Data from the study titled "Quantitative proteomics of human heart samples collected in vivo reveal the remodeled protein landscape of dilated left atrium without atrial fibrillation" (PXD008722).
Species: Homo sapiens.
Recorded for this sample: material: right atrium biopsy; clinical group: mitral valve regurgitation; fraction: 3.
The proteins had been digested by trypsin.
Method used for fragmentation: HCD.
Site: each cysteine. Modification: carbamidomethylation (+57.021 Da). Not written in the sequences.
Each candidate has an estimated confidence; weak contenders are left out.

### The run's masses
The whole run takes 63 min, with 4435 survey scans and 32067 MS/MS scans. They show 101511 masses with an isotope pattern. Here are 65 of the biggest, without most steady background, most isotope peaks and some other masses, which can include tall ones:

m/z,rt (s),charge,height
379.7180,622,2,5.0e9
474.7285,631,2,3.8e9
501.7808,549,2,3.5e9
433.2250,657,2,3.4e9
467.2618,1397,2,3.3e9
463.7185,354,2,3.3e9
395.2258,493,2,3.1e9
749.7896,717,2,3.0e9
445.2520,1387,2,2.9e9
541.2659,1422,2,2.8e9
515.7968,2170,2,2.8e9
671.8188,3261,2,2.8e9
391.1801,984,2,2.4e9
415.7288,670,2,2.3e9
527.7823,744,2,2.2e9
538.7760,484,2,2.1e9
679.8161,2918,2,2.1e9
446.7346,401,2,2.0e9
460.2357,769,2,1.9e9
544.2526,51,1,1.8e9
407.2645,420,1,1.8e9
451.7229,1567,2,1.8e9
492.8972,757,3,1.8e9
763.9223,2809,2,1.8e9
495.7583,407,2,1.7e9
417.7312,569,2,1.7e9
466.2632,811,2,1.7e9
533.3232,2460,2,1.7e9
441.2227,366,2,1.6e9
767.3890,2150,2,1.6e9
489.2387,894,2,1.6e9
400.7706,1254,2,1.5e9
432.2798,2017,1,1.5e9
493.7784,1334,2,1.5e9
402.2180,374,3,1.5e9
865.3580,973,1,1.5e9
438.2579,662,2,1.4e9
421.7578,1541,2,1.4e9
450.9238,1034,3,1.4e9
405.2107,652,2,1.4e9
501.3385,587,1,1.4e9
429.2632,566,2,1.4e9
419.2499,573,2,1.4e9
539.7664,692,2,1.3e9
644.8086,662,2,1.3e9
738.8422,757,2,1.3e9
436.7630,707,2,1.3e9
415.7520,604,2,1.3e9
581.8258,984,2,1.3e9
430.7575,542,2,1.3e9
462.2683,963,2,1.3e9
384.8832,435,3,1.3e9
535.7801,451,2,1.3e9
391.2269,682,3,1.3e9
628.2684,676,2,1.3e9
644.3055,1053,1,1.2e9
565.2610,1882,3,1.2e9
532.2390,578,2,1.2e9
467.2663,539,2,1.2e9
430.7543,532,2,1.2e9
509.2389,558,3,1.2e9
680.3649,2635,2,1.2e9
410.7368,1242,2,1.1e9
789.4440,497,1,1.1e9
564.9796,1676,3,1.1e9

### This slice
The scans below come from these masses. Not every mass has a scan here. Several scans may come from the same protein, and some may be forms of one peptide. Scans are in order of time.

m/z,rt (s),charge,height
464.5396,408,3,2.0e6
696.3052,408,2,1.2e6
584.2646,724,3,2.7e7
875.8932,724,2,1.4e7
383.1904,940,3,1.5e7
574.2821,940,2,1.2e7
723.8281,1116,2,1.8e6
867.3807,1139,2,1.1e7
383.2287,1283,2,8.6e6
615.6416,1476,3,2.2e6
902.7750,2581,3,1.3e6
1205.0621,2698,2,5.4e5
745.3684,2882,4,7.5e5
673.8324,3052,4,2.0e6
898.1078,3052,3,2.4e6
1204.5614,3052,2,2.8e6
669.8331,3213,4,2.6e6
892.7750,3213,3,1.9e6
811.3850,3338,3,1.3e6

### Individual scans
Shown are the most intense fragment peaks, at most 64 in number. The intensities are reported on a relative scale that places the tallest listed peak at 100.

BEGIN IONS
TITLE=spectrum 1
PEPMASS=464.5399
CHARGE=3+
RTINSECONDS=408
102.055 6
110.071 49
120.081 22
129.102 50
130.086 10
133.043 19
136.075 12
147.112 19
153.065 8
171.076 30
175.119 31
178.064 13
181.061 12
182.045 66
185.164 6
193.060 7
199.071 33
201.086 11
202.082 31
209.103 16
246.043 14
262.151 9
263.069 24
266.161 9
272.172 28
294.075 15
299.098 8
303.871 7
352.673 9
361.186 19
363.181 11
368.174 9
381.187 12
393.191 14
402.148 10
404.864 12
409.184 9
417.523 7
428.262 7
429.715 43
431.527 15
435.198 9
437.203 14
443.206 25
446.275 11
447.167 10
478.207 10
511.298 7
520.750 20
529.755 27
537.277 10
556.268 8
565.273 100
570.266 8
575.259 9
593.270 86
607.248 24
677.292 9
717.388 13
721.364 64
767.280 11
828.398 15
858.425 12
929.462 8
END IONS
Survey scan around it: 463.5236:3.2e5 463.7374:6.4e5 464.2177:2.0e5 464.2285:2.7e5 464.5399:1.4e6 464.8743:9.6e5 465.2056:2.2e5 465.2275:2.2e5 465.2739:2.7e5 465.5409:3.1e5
Peptide matches:
1) DM(ox)AEAHKEAMSR (confidence 0.99)
From: 26S proteasome non-ATPase regulatory subunit 9 (PSMD9, O00233)
Annotated peaks:
ion	m/z
imm. E	102.055
imm. H	110.071
y1	175.119
b2-CH4SO	199.071
internal AE	201.086
internal AH	209.103
y2	262.151
b2	263.069
internal HK	266.161
y6-NH3^2+	352.673
y6^2+	361.186
y3	393.191
internal AEAH	409.184
y7^2+	429.715
p-CH4SO^3+	443.206
y9-H2O^2+	520.750
y9^2+	529.755
y10-H2O^2+	556.268
y10^2+	565.273
y5-H2O	575.259
y5	593.270
b6-CH4SO	607.248
y6	721.364
y7	858.425
y8	929.462

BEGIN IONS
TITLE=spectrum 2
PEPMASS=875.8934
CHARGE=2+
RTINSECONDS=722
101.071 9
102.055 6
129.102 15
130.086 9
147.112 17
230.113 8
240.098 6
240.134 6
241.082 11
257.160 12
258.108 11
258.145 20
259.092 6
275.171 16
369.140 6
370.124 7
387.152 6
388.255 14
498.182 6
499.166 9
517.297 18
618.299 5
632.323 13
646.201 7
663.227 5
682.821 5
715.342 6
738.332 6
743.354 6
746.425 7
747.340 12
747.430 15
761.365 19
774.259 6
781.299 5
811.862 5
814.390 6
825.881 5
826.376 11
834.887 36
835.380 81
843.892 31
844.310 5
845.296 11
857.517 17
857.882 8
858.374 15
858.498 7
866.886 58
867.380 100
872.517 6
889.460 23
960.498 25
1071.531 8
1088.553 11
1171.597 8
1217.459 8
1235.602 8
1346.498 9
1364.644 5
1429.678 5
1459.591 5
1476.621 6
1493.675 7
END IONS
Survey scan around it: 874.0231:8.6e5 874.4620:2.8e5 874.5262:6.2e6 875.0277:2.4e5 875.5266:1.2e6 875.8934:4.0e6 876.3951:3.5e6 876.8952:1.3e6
Peptide matches:
1) QEEEM(ox)QAKEDELQK (confidence 0.99)
From: Myosin-11 (MYH11, P35749)
Annotated peaks:
ion	m/z
a1	101.071
imm. E	102.055
y1-H2O	129.102
y1-NH3	130.086
y1	147.112
a2	230.113
b2-H2O	240.098
b2-NH3	241.082
y2-H2O	257.160
b2	258.108
y2-NH3	258.145
internal EE	259.092
y2	275.171
b3-H2O	369.140
b3-NH3	370.124
b3	387.152
y3	388.255
b4-H2O	498.182
b4-NH3	499.166
y4	517.297
y10^2+	618.299
y5	632.323
b5-NH3	646.201
b5	663.227
y11^2+	682.821
y12-CH4SO^2+	715.342
y12-H2O^2+	738.332
y6-H2O	743.354
y12^2+	747.340
y6	761.365
b6-NH3	774.259
y13^2+	811.862
p-CH4SO^2+	843.892
b7-H2O	844.310
b7-NH3	845.296
p-H2O^2+	866.886
p-NH3^2+	867.380
y7	889.460
y8	960.498
y9-NH3	1071.531
y9	1088.553
y10-CH4SO	1171.597
b10-NH3	1217.459
y10	1235.602
b11-NH3	1346.498
y11	1364.644
y12-CH4SO	1429.678
b12-NH3	1459.591
b12	1476.621
y12	1493.675

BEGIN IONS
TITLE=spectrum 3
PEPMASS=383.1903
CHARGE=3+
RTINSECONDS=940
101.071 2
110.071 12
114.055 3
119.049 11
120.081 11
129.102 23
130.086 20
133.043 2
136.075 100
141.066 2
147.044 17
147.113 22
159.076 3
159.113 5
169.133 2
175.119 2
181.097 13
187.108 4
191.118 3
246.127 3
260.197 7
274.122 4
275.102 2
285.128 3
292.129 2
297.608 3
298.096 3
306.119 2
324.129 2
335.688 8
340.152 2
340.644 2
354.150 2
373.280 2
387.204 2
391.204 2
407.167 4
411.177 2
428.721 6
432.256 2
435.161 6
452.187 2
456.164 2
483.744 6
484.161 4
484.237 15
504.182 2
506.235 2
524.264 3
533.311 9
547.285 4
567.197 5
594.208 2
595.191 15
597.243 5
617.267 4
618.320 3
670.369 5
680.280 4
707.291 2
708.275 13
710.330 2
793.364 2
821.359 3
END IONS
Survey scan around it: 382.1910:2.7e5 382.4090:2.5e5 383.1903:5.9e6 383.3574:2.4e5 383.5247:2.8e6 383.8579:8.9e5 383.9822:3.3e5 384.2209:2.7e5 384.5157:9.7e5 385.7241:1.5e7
Peptide matches:
1) YQGEHCLLK (confidence 0.99)
From: CCA tRNA nucleotidyltransferase 1, mitochondrial (TRNT1, Q96Q11)
Annotated peaks:
ion	m/z
imm. Q	101.071
imm. H	110.071
y1-H2O	129.102
y1-NH3	130.086
imm. C(cam)	133.043
imm. Y	136.075
y1	147.113
y2	260.197
b2-H2O	274.122
b2-NH3	275.102
b2	292.129
internal HC	298.096
internal GEH-H2O	306.119
internal GEH	324.129
y5^2+	335.688
y3	373.280
internal CLL	387.204
y6-H2O^2+	391.204
internal HCL	411.177
y7^2+	428.721
internal QGEH	452.187
y8-H2O^2+	483.744
internal GEHC	484.161
y8-NH3^2+	484.237
internal HCLL	524.264
y4	533.311
b5-H2O	597.243
y5	670.369

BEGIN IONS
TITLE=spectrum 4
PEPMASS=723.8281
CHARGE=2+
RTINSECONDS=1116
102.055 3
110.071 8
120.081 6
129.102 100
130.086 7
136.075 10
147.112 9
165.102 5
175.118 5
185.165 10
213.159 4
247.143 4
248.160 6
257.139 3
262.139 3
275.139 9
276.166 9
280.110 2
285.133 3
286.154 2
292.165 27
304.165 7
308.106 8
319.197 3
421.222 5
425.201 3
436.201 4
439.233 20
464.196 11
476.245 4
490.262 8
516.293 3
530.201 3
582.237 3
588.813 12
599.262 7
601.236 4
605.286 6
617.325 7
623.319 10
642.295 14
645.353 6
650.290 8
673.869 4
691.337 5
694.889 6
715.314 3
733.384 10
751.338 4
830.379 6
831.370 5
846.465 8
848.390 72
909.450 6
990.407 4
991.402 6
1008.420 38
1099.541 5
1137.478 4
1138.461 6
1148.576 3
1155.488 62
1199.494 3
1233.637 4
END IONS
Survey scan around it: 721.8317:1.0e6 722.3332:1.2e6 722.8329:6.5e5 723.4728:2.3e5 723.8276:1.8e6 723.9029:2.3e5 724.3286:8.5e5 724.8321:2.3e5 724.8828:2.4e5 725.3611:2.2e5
Peptide matches:
1) YKFCPTCGNATK (confidence 0.99)
From: NAD-capped RNA hydrolase NUDT12 (NUDT12, Q9BQG2)
Annotated peaks:
ion	m/z
imm. F	120.081
y1-H2O	129.102
y1-NH3	130.086
imm. Y	136.075
y1	147.112
y2	248.160
b2-NH3	275.139
internal FC-CO	280.110
b2	292.165
internal FC	308.106
y3	319.197
b3-H2O	421.222
internal KFC	436.201
b3	439.233
y5	490.262
internal PTCGN	530.201
b4-NH3	582.237
b4	599.262
internal PTCGNA	601.236
y11^2+	642.295
y6	650.290
p-NH3^2+	715.314
y7	751.338
y8-H2O	830.379
y8-NH3	831.370
y8	848.390
y9-H2O	990.407
y9-NH3	991.402
y9	1008.420
y10-H2O	1137.478
y10-NH3	1138.461
y10	1155.488
b10	1199.494

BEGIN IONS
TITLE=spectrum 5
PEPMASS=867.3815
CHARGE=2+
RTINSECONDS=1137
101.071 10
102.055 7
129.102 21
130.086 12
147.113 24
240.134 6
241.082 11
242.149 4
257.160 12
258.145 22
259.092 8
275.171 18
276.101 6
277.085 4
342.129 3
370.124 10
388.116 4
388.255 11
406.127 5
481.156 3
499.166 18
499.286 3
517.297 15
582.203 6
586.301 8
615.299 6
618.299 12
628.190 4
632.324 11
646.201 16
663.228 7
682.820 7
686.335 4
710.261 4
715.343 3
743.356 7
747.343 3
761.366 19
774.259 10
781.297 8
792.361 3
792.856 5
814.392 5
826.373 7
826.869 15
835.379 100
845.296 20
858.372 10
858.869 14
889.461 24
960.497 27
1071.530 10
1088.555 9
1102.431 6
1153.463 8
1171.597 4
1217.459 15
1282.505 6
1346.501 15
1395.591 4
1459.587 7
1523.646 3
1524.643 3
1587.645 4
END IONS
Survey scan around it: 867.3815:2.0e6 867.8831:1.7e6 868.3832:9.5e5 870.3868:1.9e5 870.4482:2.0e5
Compared with scan 2, this peptide measures about 17.02 Da lighter. Shared peaks include scan 2's y5, y6, y7, y8, y9, y10^2+, y11^2+ and y12^2+. Shifted by that mass: scan 2's b2 to 241.082, b3 to 370.124, b5 to 646.201, b12 to 1459.587.
Peptide matches:
1) (pyro)-QEEEM(ox)QAKEDELQK (confidence 0.99)
From: Myosin-11 (MYH11, P35749)
Annotated peaks:
ion	m/z
imm. Q	101.071
imm. E	102.055
y1-H2O	129.102
y1-NH3	130.086
y1	147.113
b2	241.082
internal LQ	242.149
y2-H2O	257.160
y2-NH3	258.145
internal EE	259.092
y2	275.171
internal M(ox)Q	276.101
internal EM(ox)	277.085
a3	342.129
b3	370.124
internal EEM(ox)-H2O	388.116
y3	388.255
internal EEM(ox)	406.127
b4-H2O	481.156
b4	499.166
y4-H2O	499.286
y4	517.297
b5-CH4SO	582.203
y10-CH4SO^2+	586.301
y5-NH3	615.299
y10^2+	618.299
b5-H2O	628.190
y5	632.324
b5	646.201
y11^2+	682.820
b6-CH4SO	710.261
y12-CH4SO^2+	715.343
y6-H2O	743.356
y12^2+	747.343
y6	761.366
b6	774.259
b7-CH4SO	781.297
p-CH4SO^2+	835.379
b7	845.296
p-H2O^2+	858.372
p-NH3^2+	858.869
y7	889.461
y8	960.497
y9-NH3	1071.530
y9	1088.555
b9	1102.431
b10-CH4SO	1153.463
y10-CH4SO	1171.597
b10	1217.459
b11-CH4SO	1282.505
b11	1346.501
b12-CH4SO	1395.591
b12	1459.587
b13-CH4SO	1523.646
b13-CH4SO M+1	1524.643
b13	1587.645

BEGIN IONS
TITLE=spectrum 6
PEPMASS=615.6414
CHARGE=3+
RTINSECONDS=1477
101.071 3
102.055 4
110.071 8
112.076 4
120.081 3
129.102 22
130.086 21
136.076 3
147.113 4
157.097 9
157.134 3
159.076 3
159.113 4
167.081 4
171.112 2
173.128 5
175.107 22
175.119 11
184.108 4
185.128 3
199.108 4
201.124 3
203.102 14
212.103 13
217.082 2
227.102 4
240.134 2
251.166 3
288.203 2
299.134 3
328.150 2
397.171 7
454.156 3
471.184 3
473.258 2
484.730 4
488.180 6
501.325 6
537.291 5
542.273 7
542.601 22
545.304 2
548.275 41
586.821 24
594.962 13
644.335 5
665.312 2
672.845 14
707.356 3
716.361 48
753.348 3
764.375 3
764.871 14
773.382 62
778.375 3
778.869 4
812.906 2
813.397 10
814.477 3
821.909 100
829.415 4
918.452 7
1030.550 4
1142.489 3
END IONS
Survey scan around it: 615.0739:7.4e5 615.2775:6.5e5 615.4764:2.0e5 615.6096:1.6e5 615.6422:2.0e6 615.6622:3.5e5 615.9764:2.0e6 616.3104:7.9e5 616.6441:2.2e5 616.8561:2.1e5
Peptide matches:
1) TTPNSGDVQVTEDAVRR (confidence 0.99)
From: General transcription factor IIF subunit 1 (GTF2F1, P35269)
Annotated peaks:
ion	m/z
imm. Q	101.071
imm. E	102.055
internal AV	171.112
internal VT-CO	173.128
a2	175.107
y1	175.119
internal PN-CO	184.108
internal TP	199.108
internal VT	201.124
b2	203.102
internal PN	212.103
y4^2+	251.166
internal PNS	299.134
b4-NH3	397.171
internal PNSGD	471.184
y8^2+	473.258
y4	501.325
y9^2+	537.291
y15^3+	548.275
y10^2+	586.821
y11^2+	644.335
y12^2+	672.845
y13-H2O^2+	707.356
y13^2+	716.361
y14-H2O^2+	764.375
y14-NH3^2+	764.871
y14^2+	773.382
y15-H2O^2+	812.906
y15-NH3^2+	813.397
y15^2+	821.909
y7-NH3	829.415

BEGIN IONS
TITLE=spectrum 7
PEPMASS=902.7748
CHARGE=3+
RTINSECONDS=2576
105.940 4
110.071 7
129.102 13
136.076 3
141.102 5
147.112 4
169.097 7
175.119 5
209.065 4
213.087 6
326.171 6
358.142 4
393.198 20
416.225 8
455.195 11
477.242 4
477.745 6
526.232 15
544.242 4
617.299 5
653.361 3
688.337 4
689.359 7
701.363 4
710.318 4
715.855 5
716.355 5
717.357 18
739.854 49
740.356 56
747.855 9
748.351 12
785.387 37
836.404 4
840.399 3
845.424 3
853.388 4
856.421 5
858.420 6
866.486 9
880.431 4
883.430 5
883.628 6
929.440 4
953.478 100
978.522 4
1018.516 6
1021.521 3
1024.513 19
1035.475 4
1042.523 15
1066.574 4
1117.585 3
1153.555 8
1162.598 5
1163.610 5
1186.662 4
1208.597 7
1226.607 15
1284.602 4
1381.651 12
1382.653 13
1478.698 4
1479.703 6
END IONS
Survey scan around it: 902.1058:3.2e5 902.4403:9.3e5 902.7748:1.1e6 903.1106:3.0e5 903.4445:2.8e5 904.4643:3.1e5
Peptide matches:
1) AKAAEM(ox)VPDLPSPPMEAPAPASNPSGR isolated at M+2 (confidence 0.98)
From: TOM1-like protein 2 (TOM1L2, Q6ZVM7)
Annotated peaks:
ion	m/z
internal AP-CO	141.102
internal AP	169.097
y1	175.119
internal PD	213.087
internal PDL	326.171
internal PME	358.142
y8^2+	393.198
y4	416.225
internal PPME	455.195
y10^2+	477.242
y10^2+ M+1	477.745
internal PPMEA	526.232
y6	617.299
b7-CH4SO	653.361
y7	688.337
a7	689.359
b7	717.357
y15^2+	739.854
y15^2+ M+1	740.356
y8	785.387
y9	856.421
b9	929.440
y10	953.478
b10-CH4SO	978.522
y11	1024.513
b10	1042.523
y12	1153.555
b12-H2O	1208.597
b12	1226.607
y13	1284.602
y14	1381.651
y14 M+1	1382.653
y15	1478.698
y15 M+1	1479.703

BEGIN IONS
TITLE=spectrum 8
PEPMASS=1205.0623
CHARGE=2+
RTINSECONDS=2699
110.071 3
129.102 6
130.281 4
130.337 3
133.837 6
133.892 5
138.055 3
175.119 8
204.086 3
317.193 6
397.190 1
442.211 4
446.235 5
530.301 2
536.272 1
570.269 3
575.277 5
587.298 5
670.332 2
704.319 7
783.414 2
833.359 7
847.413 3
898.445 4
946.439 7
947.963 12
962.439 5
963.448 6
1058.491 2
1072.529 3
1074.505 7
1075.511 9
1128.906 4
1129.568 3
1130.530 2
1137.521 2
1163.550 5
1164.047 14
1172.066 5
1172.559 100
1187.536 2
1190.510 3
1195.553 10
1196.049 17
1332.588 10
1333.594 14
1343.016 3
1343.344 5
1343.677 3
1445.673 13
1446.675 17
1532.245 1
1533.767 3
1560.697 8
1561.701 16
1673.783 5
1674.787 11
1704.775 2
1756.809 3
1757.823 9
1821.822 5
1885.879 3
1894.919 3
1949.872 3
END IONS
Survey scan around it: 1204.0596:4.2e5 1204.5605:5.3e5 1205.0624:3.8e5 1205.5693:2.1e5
Peptide matches:
1) KMAQQM(ox)LDLEEQLEEEEAAR isolated at M+2 (confidence 0.99)
From: Myosin-11 (MYH11, P35749)
Annotated peaks:
ion	m/z
y1	175.119
y3	317.193
b4-NH3	442.211
y4	446.235
b5-NH3	570.269
y5	575.277
b5	587.298
b6-CH4SO	670.332
y6	704.319
b7-CH4SO	783.414
y7	833.359
b7	847.413
b8-CH4SO	898.445
y8	946.439
b8	962.439
b8 M+1	963.448
b9-NH3	1058.491
y9	1074.505
y9 M+1	1075.511
b10-NH3	1187.536
p-NH3^2+	1195.553
p-NH3^2+ M+1	1196.049
y11	1332.588
y11 M+1	1333.594
y12	1445.673
y12 M+1	1446.675
y13	1560.697
y13 M+1	1561.701
y14	1673.783
y14 M+1	1674.787
y15-CH4SO	1756.809
y15-CH4SO M+1	1757.823

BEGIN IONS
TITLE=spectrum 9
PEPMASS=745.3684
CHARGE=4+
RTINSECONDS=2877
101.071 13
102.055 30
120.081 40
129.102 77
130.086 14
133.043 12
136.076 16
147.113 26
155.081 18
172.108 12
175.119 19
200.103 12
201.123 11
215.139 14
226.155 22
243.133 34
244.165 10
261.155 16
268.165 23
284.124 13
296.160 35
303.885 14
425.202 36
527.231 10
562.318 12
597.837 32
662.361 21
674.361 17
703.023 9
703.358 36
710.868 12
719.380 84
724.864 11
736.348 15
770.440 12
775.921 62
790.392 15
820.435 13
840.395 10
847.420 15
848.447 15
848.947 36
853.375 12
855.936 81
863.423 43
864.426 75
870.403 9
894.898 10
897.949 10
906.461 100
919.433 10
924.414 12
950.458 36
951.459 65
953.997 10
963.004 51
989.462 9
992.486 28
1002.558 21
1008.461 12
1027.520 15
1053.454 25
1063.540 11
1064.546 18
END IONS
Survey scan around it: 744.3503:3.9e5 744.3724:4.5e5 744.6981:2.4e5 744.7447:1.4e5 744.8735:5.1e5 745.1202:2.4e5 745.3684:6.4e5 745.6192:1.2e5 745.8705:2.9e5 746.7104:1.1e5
Peptide matches:
1) FSKVEDM(ox)AELTCLNEASVLHNLRER isolated at M+1 (confidence 0.99)
From: Myosin-11 (MYH11, P35749)
Annotated peaks:
ion	m/z
imm. E	102.055
imm. F	120.081
imm. C(cam)	133.043
y1	175.119
internal LT	215.139
internal EL	243.133
b5^2+	296.160
b9^2+	527.231
y9^2+	562.318
y10^2+	597.837
y11^2+	662.361
y12-NH3^2+	710.868
y12^2+	719.380
y13^2+	775.921
y14-NH3^2+	847.420
b7	853.375
y14^2+	855.936
y15-NH3^2+	897.949
y15^2+	906.461
b8	924.414
y16-H2O^2+	953.997
y16^2+	963.004
b9-CH4SO	989.462
y17^2+	1027.520
b9	1053.454

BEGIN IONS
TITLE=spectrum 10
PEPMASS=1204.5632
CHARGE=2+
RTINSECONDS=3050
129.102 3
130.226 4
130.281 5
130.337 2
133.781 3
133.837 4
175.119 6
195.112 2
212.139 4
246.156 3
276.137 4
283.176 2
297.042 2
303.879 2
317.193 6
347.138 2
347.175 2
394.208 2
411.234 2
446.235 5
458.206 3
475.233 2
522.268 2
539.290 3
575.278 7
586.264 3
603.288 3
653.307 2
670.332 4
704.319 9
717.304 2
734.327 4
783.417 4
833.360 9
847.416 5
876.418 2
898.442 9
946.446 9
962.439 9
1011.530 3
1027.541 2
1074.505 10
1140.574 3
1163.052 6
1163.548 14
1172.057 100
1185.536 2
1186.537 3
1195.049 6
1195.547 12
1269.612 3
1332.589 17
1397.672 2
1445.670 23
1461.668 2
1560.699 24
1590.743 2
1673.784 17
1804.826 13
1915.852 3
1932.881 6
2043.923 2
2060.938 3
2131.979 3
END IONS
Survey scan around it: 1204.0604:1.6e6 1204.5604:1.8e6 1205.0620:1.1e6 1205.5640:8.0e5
Peptide matches:
1) KM(ox)AQQMLDLEEQLEEEEAAR isolated at M+1 (confidence 0.99)
From: Myosin-11 (MYH11, P35749)
Annotated peaks:
ion	m/z
y1	175.119
b2-CH4SO	212.139
y2	246.156
b2	276.137
b3-CH4SO	283.176
y3	317.193
internal M(ox)AQ	347.138
b3	347.175
b4-CH4SO	411.234
y4	446.235
b4-NH3	458.206
b4	475.233
b5-CH4SO	539.290
y5	575.278
b5-NH3	586.264
b5	603.288
b6-CH4SO	670.332
y6	704.319
b6-NH3	717.304
b6	734.327
b7-CH4SO	783.417
y7	833.360
b7	847.416
b8-CH4SO	898.442
y8	946.446
b8	962.439
b9-CH4SO	1011.530
y9	1074.505
b10-CH4SO	1140.574
p-CH4SO^2+	1172.057
y10-H2O	1185.536
y10-H2O M+1	1186.537
p-H2O^2+	1195.049
p-NH3^2+	1195.547
b11-CH4SO	1269.612
y11	1332.589
b12-CH4SO	1397.672
y12	1445.670
b12	1461.668
y13	1560.699
y14	1673.784
y15	1804.826
y16-NH3	1915.852
y16	1932.881
y17-NH3	2043.923
y17	2060.938
y18	2131.979

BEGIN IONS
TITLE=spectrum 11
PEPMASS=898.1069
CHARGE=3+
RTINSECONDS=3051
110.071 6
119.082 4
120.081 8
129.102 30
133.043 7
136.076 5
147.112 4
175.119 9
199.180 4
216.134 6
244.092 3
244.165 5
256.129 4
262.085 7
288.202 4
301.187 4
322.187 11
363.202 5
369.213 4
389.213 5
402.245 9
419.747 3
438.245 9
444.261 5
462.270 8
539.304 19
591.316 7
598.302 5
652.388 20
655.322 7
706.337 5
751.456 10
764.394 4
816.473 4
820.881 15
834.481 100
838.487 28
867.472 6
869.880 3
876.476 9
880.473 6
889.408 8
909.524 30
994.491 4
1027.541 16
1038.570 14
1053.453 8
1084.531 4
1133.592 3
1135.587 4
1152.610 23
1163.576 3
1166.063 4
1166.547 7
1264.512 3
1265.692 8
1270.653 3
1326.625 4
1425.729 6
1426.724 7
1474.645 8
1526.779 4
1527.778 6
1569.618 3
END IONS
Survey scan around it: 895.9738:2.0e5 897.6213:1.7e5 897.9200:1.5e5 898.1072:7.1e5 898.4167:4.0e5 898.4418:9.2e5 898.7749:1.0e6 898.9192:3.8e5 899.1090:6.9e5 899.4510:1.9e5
Peptide matches:
1) FSKVEDM(ox)AELTCLNEASVLHNLR (confidence 0.99)
From: Myosin-11 (MYH11, P35749)
Annotated peaks:
ion	m/z
imm. H	110.071
imm. F	120.081
imm. C(cam)	133.043
y1	175.119
internal SK	216.134
internal NE	244.092
internal TC	262.085
y2	288.202
b3	363.202
y3	402.245
y7^2+	419.747
b4-H2O	444.261
b4	462.270
y4	539.304
b5	591.316
y5	652.388
b6	706.337
y6	751.456
y7	838.487
y8	909.524
y9	1038.570
b9	1053.453
y10-NH3	1135.587
y10	1152.610
b10	1166.547
y11	1265.692
y12	1425.729
y12 M+1	1426.724
y13	1526.779
y13 M+1	1527.778

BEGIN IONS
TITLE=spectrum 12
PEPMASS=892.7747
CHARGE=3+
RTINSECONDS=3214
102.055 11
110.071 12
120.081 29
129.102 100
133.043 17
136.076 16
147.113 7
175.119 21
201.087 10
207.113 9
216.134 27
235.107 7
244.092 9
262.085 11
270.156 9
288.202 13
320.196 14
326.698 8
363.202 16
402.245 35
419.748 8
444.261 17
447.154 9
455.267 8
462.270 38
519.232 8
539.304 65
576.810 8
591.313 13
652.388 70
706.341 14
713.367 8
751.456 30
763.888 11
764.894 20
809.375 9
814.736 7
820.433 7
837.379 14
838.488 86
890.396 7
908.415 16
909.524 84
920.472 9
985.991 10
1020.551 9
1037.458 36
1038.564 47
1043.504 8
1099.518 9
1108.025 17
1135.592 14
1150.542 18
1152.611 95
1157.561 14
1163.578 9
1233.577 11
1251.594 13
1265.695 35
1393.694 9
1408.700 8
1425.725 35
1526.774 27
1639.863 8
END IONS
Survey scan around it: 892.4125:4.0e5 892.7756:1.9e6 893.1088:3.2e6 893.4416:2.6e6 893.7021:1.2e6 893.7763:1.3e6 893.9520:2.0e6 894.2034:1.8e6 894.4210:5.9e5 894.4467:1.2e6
Compared with scan 11, the neutral mass is about 16.00 Da lighter. Shared peaks include scan 11's y7, y7^2+, y8, y9, y10, y11, y12 and y13. Shifted by that mass: that scan's b9 to 1037.458, b10 to 1150.542.
Peptide matches:
1) FSKVEDMAELTCLNEASVLHNLR (confidence 0.99)
From: Myosin-11 (MYH11, P35749)
Annotated peaks:
ion	m/z
imm. E	102.055
imm. H	110.071
imm. F	120.081
imm. C(cam)	133.043
y1	175.119
internal AE	201.087
a2	207.113
internal SK	216.134
b2	235.107
internal NE	244.092
internal TC	262.085
y4^2+	270.156
y2	288.202
y5^2+	326.698
b3	363.202
y3	402.245
y7^2+	419.748
b4-H2O	444.261
internal EDMA	447.154
y8^2+	455.267
b4	462.270
b9^2+	519.232
y4	539.304
y10^2+	576.810
b5	591.313
y5	652.388
b6	706.341
y12^2+	713.367
y6	751.456
y13^2+	763.888
y21^3+	814.736
y14^2+	820.433
b7	837.379
y7	838.488
b8	908.415
y8	909.524
y16^2+	920.472
y17^2+	985.991
y9-H2O	1020.551
b9	1037.458
y9	1038.564
y18^2+	1043.504
y19-NH3^2+	1099.518
y19^2+	1108.025
y10-NH3	1135.592
b10	1150.542
y10	1152.611
y20^2+	1157.561
b11-H2O	1233.577
b11	1251.594
y11	1265.695
y12-NH3	1408.700
y12	1425.725
y13	1526.774
y14	1639.863

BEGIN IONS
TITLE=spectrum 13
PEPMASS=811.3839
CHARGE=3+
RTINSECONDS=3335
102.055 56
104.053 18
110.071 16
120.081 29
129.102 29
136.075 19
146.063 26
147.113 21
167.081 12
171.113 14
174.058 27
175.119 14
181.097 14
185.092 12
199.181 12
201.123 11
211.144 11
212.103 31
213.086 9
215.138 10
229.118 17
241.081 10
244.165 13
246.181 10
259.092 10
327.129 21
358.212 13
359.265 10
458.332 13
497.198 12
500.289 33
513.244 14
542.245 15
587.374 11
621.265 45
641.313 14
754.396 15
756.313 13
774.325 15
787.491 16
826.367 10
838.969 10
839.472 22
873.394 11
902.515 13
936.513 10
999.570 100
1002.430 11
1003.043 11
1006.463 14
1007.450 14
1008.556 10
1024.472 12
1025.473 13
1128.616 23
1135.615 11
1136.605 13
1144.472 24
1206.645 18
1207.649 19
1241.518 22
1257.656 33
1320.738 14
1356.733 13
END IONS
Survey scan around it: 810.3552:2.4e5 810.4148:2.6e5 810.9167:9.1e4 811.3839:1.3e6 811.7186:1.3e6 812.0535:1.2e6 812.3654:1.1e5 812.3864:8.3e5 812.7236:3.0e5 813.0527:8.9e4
Peptide matches:
1) (ac)-MEPNDSTSTAVEEPDSLEVLVK (confidence 0.99)
From: Large proline-rich protein BAG6 (BAG6, P46379)
Annotated peaks:
ion	m/z
imm. E	102.055
imm. M	104.053
y1-H2O	129.102
a1	146.063
y1	147.113
b1	174.058
y2	246.181
internal PND	327.129
y3	359.265
y4	458.332
y9^2+	500.289
internal PDSLE	542.245
y5	587.374
internal PDSLEV	641.313
y7	787.491
y8	902.515
y9	999.570
y10	1128.616
y11	1257.656
y12	1356.733

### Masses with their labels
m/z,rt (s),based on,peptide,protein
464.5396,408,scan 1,DM(ox)AEAHKEAMSR,PSMD9
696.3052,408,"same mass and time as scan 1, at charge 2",DM(ox)AEAHKEAMSR,PSMD9
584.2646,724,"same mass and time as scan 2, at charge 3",QEEEM(ox)QAKEDELQK,MYH11
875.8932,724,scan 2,QEEEM(ox)QAKEDELQK,MYH11
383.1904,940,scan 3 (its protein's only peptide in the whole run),YQGEHCLLK,TRNT1 (rests on one peptide)
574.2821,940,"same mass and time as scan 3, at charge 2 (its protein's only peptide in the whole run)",YQGEHCLLK,TRNT1 (rests on one peptide)
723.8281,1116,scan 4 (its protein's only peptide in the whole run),YKFCPTCGNATK,NUDT12 (rests on one peptide)
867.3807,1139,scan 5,(pyro)-QEEEM(ox)QAKEDELQK,MYH11
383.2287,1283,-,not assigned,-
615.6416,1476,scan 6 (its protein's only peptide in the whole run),TTPNSGDVQVTEDAVRR,GTF2F1 (rests on one peptide)
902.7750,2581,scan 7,AKAAEM(ox)VPDLPSPPMEAPAPASNPSGR isolated at M+2,TOM1L2
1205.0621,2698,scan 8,KMAQQM(ox)LDLEEQLEEEEAAR isolated at M+2,MYH11
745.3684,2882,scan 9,FSKVEDM(ox)AELTCLNEASVLHNLRER isolated at M+1,MYH11
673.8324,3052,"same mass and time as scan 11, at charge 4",FSKVEDM(ox)AELTCLNEASVLHNLR,MYH11
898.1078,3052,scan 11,FSKVEDM(ox)AELTCLNEASVLHNLR,MYH11
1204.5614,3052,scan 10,KM(ox)AQQMLDLEEQLEEEEAAR isolated at M+1,MYH11
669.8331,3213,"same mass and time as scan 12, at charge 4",FSKVEDMAELTCLNEASVLHNLR,MYH11
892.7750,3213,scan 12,FSKVEDMAELTCLNEASVLHNLR,MYH11
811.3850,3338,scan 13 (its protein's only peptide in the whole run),(ac)-MEPNDSTSTAVEEPDSLEVLVK,BAG6 (rests on one peptide)

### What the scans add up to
- Scans 2, 5, 8, 9, 10, 11 and 12: 4 peptides of Myosin-11 (MYH11, P35749). These scans cover residues 84-108, 850-863 and 947-966 of its 1972 residues.